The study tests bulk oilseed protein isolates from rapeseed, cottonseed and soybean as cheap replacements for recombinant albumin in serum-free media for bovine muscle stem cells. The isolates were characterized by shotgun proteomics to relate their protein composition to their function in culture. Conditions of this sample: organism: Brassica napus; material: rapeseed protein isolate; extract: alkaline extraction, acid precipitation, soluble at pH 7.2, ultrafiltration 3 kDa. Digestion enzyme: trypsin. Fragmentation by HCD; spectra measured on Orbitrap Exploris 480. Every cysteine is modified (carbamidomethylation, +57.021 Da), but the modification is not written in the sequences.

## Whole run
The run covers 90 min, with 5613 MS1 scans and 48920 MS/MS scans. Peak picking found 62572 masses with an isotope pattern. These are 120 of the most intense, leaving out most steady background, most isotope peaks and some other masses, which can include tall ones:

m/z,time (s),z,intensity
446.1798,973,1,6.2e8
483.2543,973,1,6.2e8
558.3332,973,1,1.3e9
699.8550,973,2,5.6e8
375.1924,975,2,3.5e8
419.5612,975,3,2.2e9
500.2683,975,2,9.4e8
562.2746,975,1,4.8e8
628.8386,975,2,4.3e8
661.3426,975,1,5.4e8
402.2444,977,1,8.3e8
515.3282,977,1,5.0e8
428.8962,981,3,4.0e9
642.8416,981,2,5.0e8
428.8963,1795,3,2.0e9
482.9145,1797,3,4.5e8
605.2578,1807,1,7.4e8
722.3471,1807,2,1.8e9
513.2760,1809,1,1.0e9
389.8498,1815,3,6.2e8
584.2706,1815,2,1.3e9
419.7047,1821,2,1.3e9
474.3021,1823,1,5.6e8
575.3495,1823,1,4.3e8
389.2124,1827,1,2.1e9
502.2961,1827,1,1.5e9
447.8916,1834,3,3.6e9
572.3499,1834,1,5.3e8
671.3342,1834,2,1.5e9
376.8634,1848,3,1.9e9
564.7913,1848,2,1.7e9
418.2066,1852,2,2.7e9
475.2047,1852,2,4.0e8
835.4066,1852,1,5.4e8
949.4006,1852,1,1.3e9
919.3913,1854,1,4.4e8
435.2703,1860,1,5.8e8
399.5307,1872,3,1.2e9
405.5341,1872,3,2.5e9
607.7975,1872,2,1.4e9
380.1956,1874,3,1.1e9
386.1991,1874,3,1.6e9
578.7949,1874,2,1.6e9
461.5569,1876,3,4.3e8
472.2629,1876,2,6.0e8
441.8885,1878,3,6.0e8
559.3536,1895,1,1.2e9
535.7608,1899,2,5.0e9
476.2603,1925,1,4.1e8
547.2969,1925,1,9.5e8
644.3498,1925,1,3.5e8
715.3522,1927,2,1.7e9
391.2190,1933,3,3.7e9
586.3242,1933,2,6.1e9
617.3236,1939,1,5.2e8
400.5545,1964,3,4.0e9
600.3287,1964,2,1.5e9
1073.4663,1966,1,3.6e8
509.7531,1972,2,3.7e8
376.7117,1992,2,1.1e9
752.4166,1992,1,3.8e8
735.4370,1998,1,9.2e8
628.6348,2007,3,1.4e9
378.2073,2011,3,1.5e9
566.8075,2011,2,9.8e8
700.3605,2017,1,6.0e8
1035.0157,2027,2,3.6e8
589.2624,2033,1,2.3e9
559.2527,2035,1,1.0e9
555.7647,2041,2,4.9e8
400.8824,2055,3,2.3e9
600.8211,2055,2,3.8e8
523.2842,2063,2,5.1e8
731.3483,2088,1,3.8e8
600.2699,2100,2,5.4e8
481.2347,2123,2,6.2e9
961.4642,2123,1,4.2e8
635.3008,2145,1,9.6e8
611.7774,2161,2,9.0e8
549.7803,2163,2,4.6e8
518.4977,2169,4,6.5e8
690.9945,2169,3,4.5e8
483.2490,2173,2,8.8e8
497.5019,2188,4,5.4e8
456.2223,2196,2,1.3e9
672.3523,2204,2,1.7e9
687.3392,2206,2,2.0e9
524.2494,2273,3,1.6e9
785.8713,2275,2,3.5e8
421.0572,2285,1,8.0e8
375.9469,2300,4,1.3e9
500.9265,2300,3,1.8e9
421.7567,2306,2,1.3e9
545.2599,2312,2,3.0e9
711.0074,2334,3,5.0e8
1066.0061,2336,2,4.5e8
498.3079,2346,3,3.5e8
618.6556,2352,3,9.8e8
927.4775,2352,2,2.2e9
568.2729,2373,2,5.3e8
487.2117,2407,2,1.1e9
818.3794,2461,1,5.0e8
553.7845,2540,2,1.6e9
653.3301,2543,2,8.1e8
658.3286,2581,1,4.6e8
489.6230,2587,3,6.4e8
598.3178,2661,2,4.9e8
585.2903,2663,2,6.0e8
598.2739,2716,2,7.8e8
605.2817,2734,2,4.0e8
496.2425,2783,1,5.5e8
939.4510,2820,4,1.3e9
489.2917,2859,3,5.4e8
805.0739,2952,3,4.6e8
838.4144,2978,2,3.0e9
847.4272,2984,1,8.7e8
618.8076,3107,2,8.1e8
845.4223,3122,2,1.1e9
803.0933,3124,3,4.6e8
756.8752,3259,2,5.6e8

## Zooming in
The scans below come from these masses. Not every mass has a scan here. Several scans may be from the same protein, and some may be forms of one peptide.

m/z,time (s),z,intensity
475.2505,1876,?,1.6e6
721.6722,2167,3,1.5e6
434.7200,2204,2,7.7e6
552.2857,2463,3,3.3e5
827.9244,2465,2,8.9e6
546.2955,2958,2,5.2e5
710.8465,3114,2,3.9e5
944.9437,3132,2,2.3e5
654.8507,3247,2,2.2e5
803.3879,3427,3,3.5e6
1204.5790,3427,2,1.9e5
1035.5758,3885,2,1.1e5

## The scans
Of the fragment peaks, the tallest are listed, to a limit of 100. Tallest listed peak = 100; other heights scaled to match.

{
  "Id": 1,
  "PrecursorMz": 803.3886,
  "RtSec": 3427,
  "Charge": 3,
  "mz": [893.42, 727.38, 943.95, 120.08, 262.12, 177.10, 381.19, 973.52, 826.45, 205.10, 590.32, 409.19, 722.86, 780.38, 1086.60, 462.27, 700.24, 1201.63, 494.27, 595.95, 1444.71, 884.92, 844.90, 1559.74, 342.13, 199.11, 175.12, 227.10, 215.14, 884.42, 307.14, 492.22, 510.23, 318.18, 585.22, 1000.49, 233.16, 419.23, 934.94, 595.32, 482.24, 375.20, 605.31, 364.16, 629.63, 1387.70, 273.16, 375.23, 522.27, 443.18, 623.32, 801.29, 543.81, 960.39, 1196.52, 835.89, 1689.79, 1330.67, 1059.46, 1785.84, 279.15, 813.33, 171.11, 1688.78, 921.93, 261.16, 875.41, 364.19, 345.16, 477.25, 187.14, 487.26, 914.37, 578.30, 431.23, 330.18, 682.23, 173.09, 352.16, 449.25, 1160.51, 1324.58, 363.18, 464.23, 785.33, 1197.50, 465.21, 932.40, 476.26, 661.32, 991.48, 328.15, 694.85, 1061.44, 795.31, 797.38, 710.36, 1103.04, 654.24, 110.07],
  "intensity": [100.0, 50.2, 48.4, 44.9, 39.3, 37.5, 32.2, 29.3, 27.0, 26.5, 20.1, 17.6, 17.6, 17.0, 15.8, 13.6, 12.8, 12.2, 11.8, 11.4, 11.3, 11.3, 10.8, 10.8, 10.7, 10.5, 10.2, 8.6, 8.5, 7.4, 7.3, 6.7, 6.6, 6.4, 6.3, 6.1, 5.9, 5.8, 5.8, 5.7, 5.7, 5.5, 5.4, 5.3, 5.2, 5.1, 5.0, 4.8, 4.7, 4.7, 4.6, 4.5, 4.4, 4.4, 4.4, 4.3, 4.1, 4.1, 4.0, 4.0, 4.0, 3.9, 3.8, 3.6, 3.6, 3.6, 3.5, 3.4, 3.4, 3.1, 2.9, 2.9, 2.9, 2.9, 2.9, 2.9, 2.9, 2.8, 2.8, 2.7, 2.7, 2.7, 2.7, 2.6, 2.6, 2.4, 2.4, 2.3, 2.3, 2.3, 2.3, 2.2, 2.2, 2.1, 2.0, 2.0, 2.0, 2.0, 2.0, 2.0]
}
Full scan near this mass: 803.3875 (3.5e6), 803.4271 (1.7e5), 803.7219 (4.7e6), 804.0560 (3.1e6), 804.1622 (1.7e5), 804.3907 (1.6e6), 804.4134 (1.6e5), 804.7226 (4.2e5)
Peak labels: 175.12 y1, 375.23 y3, 462.27 y4, 590.32 y5, 727.38 y6, 364.19 y6^2, 826.45 y7, 973.52 y8, 487.26 y8^2, 1086.60 y9, 543.81 y9^2, 1201.63 y10, 1330.67 y11, 1387.70 y12, 1444.71 y13, 722.86 y13^2, 1559.74 y14, 780.38 y14^2, 1688.78 y15, 844.90 y15^2, 1785.84 y16, 893.42 y16^2, 943.95 y17^2, 1000.49 y18^2, 205.10 b2, 262.12 b3, 409.19 b4, 522.27 b5, 623.32 b6, 710.36 y6-NH3, 835.89 y15-H2O^2, 884.42 y16-H2O^2, 884.92 y16-NH3^2, 934.94 y17-H2O^2, 991.48 y18-H2O^2, 605.31 b6-H2O, 177.10 a2, 381.19 a4, 494.27 a5, 595.32 a6, 797.38 precursor-H2O^3, 171.11 TP-CO internal, 187.14 IT-CO internal, 199.11 TP internal, 215.14 IT internal, 227.10 PE internal, 233.16 FI-CO internal, 261.16 FI internal, 318.18 GFI internal, 328.15 TPE internal, 342.13 PED internal, 352.16 FGF internal, 419.23 GFIT internal, 443.18 TPED internal, 585.22 PEDGGE internal, 110.07 Imm-H, 120.08 Imm-F, 1689.79 y15 13C
Top hit: GFGFITPEDGGEDLFVHQSSIR [near certain, 99%]

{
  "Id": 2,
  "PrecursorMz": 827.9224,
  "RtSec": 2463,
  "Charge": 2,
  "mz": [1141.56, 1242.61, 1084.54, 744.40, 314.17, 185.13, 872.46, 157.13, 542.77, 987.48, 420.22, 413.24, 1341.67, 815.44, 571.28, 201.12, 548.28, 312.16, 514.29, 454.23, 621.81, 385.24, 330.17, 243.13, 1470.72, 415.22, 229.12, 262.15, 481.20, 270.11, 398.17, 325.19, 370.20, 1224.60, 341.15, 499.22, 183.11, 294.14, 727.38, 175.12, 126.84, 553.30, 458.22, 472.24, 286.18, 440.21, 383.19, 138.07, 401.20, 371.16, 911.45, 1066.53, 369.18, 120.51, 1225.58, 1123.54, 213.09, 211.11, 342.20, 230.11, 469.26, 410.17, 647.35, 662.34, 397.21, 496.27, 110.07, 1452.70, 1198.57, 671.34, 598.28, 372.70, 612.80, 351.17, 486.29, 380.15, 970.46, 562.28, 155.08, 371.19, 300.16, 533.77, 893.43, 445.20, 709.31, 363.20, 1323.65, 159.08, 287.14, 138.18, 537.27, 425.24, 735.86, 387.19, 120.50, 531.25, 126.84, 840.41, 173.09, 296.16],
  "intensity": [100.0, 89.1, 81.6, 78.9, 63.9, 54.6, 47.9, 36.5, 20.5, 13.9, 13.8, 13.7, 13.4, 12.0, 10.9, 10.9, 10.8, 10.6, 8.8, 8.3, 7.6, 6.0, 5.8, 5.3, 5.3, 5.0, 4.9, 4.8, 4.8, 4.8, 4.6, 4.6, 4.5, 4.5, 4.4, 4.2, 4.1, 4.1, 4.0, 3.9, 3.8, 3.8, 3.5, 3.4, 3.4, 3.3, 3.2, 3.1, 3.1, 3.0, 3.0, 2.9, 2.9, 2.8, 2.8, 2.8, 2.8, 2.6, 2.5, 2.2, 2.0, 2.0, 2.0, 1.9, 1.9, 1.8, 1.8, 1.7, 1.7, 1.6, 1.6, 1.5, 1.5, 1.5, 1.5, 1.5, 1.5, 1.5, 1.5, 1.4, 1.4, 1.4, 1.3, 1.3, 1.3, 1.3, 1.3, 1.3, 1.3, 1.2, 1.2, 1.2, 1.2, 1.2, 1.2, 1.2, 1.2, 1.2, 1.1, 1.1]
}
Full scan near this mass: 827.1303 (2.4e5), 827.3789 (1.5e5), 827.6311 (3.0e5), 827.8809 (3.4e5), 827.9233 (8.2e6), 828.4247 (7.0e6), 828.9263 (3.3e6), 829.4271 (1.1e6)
Peak labels: 175.12 y1, 262.15 y2, 363.20 y3, 420.22 y4, 548.28 y5, 647.35 y6, 744.40 y7, 815.44 y8, 872.46 y9, 987.48 y10, 1084.54 y11, 542.77 y11^2, 1141.56 y12, 571.28 y12^2, 1242.61 y13, 621.81 y13^2, 1341.67 y14, 671.34 y14^2, 1470.72 y15, 735.86 y15^2, 185.13 b2, 314.17 b3, 413.24 b4, 514.29 b5, 840.41 b9, 911.45 b10, 531.25 y5-NH3, 970.46 y10-NH3, 1066.53 y11-H2O, 533.77 y11-H2O^2, 1123.54 y12-H2O, 562.28 y12-H2O^2, 1224.60 y13-H2O, 1225.58 y13-NH3, 612.80 y13-H2O^2, 1323.65 y14-H2O, 662.34 y14-H2O^2, 1452.70 y15-H2O, 296.16 b3-H2O, 496.27 b5-H2O, 553.30 b6-H2O, 893.43 b10-H2O, 157.13 a2, 286.18 a3, 385.24 a4, 486.29 a5, 155.08 GP internal, 159.08 TG internal, 183.11 VT-H2O internal, 201.12 VT internal, 211.11 EV-H2O internal, 213.09 PD internal, 229.12 EV internal, 243.13 IE internal, 270.11 GPD internal, 287.14 QGT internal, 312.16 EVT-H2O internal, 325.19 PVQ internal, 330.17 EVT internal, 341.15 PDGA internal, 342.20 IEV internal, 371.16 TGPD internal, 387.19 EVTG internal, 537.27 PDGAPV internal
Top hit: AIEVTGPDGAPVQGTSR [near certain, 99%]

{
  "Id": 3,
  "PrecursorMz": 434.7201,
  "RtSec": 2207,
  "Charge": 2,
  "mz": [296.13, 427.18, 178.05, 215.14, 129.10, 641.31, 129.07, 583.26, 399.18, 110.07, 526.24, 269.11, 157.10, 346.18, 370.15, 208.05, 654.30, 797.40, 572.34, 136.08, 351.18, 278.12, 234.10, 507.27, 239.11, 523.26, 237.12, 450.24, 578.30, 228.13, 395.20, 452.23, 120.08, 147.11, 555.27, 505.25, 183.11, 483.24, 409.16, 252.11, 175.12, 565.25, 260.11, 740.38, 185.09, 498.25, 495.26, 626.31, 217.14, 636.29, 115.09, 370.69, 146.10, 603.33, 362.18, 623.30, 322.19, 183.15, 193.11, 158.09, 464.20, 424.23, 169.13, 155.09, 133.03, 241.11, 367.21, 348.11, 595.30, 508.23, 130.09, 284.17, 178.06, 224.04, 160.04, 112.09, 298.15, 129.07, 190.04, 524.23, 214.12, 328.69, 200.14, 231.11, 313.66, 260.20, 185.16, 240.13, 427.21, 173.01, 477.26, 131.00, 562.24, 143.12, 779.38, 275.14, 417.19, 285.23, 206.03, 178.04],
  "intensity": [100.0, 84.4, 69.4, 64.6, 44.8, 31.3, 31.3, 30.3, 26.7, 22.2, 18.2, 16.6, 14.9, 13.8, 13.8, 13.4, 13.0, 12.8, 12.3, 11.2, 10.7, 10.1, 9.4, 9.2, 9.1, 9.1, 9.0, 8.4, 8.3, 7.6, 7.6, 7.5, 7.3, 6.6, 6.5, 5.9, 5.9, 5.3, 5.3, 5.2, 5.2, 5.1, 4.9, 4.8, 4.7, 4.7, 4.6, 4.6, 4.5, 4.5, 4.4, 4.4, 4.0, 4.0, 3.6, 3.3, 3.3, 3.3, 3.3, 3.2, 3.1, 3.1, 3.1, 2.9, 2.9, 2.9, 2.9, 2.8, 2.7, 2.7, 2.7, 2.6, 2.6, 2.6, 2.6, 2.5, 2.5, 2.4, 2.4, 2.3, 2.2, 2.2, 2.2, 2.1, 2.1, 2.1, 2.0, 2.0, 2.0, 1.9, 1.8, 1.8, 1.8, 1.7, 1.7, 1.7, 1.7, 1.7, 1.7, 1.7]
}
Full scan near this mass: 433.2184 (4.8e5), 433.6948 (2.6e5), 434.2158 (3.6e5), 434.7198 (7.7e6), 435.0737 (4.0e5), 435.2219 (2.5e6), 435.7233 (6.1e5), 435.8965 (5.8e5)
Peak labels: 215.14 y2, 346.18 y3, 483.24 y4, 641.31 y6, 740.38 y7, 370.69 y7^2, 797.40 y8, 129.07 b2, 228.13 b3, 523.26 b6, 654.30 b7, 623.30 y6-H2O, 779.38 y8-H2O, 505.25 b6-H2O, 636.29 b7-H2O, 200.14 a3, 495.26 a6, 626.31 a7, 214.12 GVG internal, 278.12 GTH-H2O internal, 296.13 GTH internal, 370.15 THM internal, 395.20 VGTH internal, 427.18 GTHM internal, 110.07 Imm-H
Top hit: AGVGTHMPV [near certain, 99%]

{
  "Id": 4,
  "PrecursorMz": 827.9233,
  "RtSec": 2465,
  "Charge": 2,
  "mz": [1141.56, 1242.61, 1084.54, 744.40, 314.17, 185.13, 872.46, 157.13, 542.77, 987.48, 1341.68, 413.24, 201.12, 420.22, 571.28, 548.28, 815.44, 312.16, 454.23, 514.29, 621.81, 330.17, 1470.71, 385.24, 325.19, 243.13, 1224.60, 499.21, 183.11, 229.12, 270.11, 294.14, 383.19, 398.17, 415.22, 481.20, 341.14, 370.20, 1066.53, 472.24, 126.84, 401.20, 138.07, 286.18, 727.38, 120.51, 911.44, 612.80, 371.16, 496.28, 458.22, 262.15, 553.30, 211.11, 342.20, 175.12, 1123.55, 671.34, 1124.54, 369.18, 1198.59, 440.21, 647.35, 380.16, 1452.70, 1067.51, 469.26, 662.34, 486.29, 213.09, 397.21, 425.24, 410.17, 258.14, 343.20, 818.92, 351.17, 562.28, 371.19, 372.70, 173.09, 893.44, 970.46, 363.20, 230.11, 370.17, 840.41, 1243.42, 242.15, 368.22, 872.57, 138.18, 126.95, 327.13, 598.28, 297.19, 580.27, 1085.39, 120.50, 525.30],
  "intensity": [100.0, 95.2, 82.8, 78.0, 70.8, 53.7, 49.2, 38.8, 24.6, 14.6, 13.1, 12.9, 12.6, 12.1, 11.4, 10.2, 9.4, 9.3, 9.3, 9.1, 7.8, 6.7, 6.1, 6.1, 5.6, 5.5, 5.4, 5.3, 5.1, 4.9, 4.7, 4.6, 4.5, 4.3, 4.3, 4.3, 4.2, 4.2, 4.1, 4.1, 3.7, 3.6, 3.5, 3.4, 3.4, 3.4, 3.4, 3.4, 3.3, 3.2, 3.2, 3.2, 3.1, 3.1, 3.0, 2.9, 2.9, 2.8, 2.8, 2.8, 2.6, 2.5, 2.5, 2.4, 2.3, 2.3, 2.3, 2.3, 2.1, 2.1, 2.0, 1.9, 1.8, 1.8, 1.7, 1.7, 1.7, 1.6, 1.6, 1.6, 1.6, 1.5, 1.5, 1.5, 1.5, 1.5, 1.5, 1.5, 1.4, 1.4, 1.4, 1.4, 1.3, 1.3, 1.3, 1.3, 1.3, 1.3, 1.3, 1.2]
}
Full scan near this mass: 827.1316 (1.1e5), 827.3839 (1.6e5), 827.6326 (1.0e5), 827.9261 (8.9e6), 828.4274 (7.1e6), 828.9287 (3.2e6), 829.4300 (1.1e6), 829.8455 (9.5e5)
The same precursor as scan 2 and at about the same time. Recurring here: that scan's y11^2, y12, y12^2, y13, y13^2, y14, y14^2 and y15.
Peak labels: 175.12 y1, 262.15 y2, 363.20 y3, 420.22 y4, 548.28 y5, 647.35 y6, 744.40 y7, 815.44 y8, 872.46 y9, 987.48 y10, 1084.54 y11, 542.77 y11^2, 1141.56 y12, 571.28 y12^2, 1242.61 y13, 621.81 y13^2, 1341.68 y14, 671.34 y14^2, 1470.71 y15, 185.13 b2, 314.17 b3, 413.24 b4, 514.29 b5, 840.41 b9, 911.44 b10, 970.46 y10-NH3, 1066.53 y11-H2O, 1067.51 y11-NH3, 1123.55 y12-H2O, 1124.54 y12-NH3, 562.28 y12-H2O^2, 1224.60 y13-H2O, 612.80 y13-H2O^2, 662.34 y14-H2O^2, 1452.70 y15-H2O, 496.28 b5-H2O, 553.30 b6-H2O, 893.44 b10-H2O, 157.13 a2, 286.18 a3, 385.24 a4, 486.29 a5, 818.92 precursor-H2O^2, 183.11 VT-H2O internal, 201.12 VT internal, 211.11 EV-H2O internal, 213.09 PD internal, 229.12 EV internal, 243.13 IE internal, 258.14 VTG internal, 270.11 GPD internal, 312.16 EVT-H2O internal, 325.19 PVQ internal, 327.13 GPDG internal, 330.17 EVT internal, 341.14 PDGA internal, 342.20 IEV internal, 371.16 TGPD internal
Top hit: AIEVTGPDGAPVQGTSR [near certain, 99%]

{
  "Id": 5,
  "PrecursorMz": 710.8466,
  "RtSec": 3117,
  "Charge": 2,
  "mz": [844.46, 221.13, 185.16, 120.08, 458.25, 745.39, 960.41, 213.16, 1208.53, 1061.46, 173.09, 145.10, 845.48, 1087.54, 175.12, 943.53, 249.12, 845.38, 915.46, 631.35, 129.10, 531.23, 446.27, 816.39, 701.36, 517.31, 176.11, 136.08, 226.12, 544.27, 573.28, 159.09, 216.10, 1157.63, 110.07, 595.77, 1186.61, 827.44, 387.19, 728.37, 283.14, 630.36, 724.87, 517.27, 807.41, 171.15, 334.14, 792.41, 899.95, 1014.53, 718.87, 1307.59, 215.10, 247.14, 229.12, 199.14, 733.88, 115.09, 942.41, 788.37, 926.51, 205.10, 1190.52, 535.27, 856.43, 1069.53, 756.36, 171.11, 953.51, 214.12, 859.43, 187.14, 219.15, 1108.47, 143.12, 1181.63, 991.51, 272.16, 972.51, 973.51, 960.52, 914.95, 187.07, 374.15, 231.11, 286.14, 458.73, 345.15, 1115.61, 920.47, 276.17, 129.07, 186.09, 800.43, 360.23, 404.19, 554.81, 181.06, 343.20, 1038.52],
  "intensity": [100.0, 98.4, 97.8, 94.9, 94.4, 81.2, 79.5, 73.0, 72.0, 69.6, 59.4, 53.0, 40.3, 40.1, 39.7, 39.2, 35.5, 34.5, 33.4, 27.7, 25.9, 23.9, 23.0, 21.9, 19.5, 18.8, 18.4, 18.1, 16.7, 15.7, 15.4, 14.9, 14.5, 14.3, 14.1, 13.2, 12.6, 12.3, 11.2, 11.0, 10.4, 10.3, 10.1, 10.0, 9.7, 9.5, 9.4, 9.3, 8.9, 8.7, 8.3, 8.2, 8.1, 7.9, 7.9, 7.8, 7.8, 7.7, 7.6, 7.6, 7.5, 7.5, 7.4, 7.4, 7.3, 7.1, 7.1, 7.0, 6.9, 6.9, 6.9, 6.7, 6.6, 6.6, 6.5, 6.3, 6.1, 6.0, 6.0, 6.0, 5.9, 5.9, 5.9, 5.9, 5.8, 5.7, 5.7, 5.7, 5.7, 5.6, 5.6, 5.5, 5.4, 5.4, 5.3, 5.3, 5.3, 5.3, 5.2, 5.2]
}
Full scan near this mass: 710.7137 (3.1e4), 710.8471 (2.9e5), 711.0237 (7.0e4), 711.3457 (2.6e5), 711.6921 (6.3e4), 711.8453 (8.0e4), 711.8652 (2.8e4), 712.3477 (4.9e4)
Peak labels: 175.12 y1, 458.25 y3, 573.28 y4, 788.37 y6, 960.41 y8, 1061.46 y9, 531.23 y9^2, 1208.53 y10, 1307.59 y11, 213.16 b2, 360.23 b3, 942.41 y8-H2O, 1190.52 y10-H2O, 595.77 y10-H2O^2, 185.16 a2, 120.08 Imm-F, 159.09 Imm-W
Top hit: IVFTN[Deamidated]GSQDPWR [near certain, 99%]

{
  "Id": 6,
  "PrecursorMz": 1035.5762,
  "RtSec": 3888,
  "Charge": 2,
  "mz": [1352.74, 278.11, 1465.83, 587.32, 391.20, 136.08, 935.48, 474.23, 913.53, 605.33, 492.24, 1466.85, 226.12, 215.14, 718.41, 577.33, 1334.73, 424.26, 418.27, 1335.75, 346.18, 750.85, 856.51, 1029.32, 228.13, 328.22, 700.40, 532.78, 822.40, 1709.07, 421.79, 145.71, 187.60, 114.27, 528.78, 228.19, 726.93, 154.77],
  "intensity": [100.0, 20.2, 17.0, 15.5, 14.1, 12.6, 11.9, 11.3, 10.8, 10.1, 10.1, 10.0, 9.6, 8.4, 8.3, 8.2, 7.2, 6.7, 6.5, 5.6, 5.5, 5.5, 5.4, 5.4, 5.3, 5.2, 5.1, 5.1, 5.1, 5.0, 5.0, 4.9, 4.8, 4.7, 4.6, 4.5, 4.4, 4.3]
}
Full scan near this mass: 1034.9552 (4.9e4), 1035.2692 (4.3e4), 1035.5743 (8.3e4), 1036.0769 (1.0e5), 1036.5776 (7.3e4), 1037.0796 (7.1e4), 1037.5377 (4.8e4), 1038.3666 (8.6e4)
Peak labels: 418.27 y4, 856.51 y8, 913.53 y9, 1352.74 y14, 1465.83 y15, 278.11 b2, 391.20 b3, 492.24 b4, 605.33 b5, 718.41 b6, 1334.73 y14-H2O, 474.23 b4-H2O, 587.32 b5-H2O, 700.40 b6-H2O, 577.33 a5, 215.14 IT internal, 228.13 NI internal, 328.22 ITL internal, 136.08 Imm-Y
Top hit: YNITLLPGDGIGPEVISIAK [very likely, 90%]

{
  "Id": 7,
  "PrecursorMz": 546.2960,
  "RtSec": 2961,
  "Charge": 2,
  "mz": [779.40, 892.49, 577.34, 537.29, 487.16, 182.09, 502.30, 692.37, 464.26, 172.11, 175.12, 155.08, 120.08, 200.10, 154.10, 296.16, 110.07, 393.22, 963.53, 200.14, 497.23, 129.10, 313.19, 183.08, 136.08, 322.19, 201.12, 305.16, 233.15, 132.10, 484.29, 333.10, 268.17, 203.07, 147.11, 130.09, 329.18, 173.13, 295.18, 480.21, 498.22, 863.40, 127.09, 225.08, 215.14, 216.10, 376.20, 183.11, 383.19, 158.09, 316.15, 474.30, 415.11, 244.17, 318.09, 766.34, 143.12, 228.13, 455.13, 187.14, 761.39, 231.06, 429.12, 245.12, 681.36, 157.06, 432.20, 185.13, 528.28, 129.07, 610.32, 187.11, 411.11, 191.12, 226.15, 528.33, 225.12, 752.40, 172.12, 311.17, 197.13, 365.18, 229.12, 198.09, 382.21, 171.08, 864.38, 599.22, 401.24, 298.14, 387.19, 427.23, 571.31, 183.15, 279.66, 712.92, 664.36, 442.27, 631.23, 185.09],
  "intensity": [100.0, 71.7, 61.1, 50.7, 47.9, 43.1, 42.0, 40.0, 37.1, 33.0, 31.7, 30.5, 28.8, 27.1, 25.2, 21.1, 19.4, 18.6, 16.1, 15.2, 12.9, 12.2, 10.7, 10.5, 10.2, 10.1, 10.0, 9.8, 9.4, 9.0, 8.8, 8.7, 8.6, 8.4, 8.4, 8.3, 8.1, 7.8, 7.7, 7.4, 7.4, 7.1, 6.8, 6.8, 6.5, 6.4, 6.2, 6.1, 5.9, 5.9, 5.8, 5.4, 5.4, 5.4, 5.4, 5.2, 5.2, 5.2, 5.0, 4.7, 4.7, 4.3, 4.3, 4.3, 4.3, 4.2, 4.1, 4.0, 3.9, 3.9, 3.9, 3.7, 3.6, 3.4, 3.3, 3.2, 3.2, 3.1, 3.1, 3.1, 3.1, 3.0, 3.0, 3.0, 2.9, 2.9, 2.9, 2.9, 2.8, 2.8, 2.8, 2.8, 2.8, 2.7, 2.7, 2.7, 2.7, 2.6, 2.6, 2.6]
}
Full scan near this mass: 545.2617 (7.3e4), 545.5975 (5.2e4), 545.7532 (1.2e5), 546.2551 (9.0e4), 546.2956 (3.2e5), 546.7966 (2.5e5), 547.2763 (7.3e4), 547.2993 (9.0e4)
Peak labels: 175.12 y1, 322.19 y2, 393.22 y3, 464.26 y4, 577.34 y5, 692.37 y6, 779.40 y7, 892.49 y8, 963.53 y9, 200.10 b2, 313.19 b3, 158.09 y1-NH3, 305.16 y2-NH3, 376.20 y3-NH3, 761.39 y7-H2O, 182.09 b2-H2O, 183.08 b2-NH3, 295.18 b3-H2O, 296.16 b3-NH3, 382.21 b4-H2O, 383.19 b4-NH3, 497.23 b5-H2O, 498.22 b5-NH3, 610.32 b6-H2O, 681.36 b7-H2O, 752.40 b8-H2O, 172.11 a2, 537.29 precursor-H2O^2, 173.13 LS-CO internal, 183.11 LS-H2O internal, 185.13 AL internal, 201.12 LS internal, 203.07 SD internal, 229.12 DL internal, 298.14 LSD-H2O internal, 316.15 LSD internal, 387.19 ALSD internal, 120.08 Imm-F
Top hit: QALSDLAAFR [near certain, 99%]

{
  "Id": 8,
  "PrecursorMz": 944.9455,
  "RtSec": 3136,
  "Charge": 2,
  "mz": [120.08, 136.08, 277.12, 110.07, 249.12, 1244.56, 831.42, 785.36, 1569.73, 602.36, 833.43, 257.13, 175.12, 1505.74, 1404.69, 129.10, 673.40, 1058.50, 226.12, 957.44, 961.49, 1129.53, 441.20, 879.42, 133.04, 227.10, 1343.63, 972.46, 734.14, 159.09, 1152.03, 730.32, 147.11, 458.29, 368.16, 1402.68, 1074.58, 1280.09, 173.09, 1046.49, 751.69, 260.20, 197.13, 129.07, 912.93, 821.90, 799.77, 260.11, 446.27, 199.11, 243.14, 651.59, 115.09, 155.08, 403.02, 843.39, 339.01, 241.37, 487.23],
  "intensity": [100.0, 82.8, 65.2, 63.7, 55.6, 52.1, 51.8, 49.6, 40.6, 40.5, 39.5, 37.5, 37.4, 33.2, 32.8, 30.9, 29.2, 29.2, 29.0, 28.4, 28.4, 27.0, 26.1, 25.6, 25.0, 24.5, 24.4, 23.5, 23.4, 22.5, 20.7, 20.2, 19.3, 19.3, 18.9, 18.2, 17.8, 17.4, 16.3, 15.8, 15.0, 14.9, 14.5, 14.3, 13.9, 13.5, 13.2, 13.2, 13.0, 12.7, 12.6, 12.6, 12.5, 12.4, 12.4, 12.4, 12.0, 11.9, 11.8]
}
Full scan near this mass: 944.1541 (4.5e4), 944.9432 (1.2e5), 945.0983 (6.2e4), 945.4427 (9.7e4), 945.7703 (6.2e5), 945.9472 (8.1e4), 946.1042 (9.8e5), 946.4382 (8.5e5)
Peak labels: 175.12 y1, 730.32 y6, 843.39 y7, 957.44 y8, 1058.50 y9, 1129.53 y10, 1244.56 y11, 1343.63 y12, 1569.73 y14, 785.36 y14^2, 1046.49 b10, 129.10 a2, 441.20 PEVD internal, 136.08 Imm-Y
Top hit: GVYPEVDATNLYYGGDR [very likely, 90%]
Looks chimeric with: FEAGQMEVWDHTSNELQCAGVTVAR [z=3] - 277.12 b2, 446.27 y4, 602.36 y6, 673.40 y7, 833.43 y8, 961.49 y9, 1404.69 y13, 1505.74 y14

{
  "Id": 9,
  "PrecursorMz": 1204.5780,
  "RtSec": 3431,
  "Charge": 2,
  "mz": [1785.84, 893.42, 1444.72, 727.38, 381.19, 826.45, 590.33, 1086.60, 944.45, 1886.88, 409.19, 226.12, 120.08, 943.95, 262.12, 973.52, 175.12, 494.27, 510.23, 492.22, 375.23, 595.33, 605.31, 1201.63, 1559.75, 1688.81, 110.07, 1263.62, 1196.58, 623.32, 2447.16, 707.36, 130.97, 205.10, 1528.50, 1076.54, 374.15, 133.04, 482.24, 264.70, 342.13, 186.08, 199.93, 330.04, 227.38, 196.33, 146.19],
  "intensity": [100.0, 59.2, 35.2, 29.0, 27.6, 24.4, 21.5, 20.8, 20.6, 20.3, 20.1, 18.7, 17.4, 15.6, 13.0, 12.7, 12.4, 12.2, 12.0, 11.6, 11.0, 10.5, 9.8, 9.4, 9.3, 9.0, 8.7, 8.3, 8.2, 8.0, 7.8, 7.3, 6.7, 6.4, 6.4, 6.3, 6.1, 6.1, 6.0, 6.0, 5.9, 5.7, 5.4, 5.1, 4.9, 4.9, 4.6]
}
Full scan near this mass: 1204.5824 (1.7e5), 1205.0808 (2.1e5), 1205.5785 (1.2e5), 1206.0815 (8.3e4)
The same neutral mass as scan 1, at another charge and at about the same time. Shared peaks include scan 1's y8, y9, y10, y13, y14, y16, y16^2 and y17^2.
Peak labels: 175.12 y1, 375.23 y3, 590.33 y5, 727.38 y6, 826.45 y7, 973.52 y8, 1086.60 y9, 1201.63 y10, 1444.72 y13, 1559.75 y14, 1785.84 y16, 893.42 y16^2, 1886.88 y17, 943.95 y17^2, 205.10 b2, 262.12 b3, 409.19 b4, 623.32 b6, 605.31 b6-H2O, 381.19 a4, 595.33 a6, 110.07 Imm-H, 120.08 Imm-F, 944.45 y17^2 13C
Top hit: GFGFITPEDGGEDLFVHQSSIR [near certain, 99%]

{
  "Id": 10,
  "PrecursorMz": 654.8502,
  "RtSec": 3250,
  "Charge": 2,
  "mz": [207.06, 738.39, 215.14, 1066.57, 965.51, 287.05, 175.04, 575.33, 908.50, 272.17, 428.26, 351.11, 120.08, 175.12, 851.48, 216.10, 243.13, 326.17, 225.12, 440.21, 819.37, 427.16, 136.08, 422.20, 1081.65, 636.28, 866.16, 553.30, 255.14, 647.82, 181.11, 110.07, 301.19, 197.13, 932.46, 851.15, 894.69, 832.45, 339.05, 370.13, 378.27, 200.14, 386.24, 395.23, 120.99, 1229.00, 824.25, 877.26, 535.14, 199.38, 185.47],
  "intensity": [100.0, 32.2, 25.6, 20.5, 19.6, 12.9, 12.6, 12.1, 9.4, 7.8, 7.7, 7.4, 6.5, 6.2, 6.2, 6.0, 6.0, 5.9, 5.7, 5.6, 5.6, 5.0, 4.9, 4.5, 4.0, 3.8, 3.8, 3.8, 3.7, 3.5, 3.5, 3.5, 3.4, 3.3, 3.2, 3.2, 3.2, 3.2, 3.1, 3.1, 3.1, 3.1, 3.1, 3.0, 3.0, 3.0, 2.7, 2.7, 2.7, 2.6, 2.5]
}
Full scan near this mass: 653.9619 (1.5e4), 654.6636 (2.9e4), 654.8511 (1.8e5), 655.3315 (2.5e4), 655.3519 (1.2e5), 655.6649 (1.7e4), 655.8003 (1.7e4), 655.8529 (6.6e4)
Peak labels: 175.12 y1, 272.17 y2, 428.26 y4, 575.33 y5, 738.39 y6, 851.48 y7, 908.50 y8, 965.51 y9, 1066.57 y10, 243.13 b2, 255.14 y2-NH3, 225.12 b2-H2O, 326.17 b3-H2O, 440.21 b5-H2O, 553.30 b6-H2O, 215.14 a2, 197.13 VP internal, 216.10 TGG internal, 120.08 Imm-F, 136.08 Imm-Y
Top hit: ELTGGIYFGVPR [near certain, 99%]

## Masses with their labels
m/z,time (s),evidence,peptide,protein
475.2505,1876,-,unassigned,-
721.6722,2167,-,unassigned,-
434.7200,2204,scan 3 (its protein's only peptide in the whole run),AGVGTHMPV,Auxin-responsive protein (A0ABQ8C9B4) (rests on one peptide)
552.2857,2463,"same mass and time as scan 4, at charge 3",AIEVTGPDGAPVQGTSR,hypothetical protein (A0A816YKA3)
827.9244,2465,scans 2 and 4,AIEVTGPDGAPVQGTSR,hypothetical protein (A0A816YKA3)
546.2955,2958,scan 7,QALSDLAAFR,BnaAnng08440D protein (A0A078IB48)
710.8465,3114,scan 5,IVFTN[Deamidated]GSQDPWR,BnaAnng08440D protein (A0A078IB48)
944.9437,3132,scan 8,GVYPEVDATNLYYGGDR,BnaAnng08440D protein (A0A078IB48)
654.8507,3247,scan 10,ELTGGIYFGVPR,"3-isopropylmalate dehydrogenase, chloroplastic (P29102)"
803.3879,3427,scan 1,GFGFITPEDGGEDLFVHQSSIR,hypothetical protein (A0A816YKA3)
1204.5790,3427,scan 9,GFGFITPEDGGEDLFVHQSSIR,hypothetical protein (A0A816YKA3)
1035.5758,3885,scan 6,YNITLLPGDGIGPEVISIAK,"3-isopropylmalate dehydrogenase, chloroplastic (P29102)"

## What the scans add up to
- Scans 1, 2, 4 and 9: 2 peptides of hypothetical protein (DARMORV10_A07P11840.1, A0A816YKA3). These scans cover residues 24-45 and 73-89 of its 182 residues.
- Scans 5, 7 and 8: 3 peptides of BnaAnng08440D protein (BnaAnng08440D, A0A078IB48). These scans cover residues 142-151, 396-412 and 418-429 of its 505 residues.
- Scans 6 and 10: 2 peptides of 3-isopropylmalate dehydrogenase, chloroplastic (P29102). These scans cover residues 44-63 and 176-187 of its 406 residues.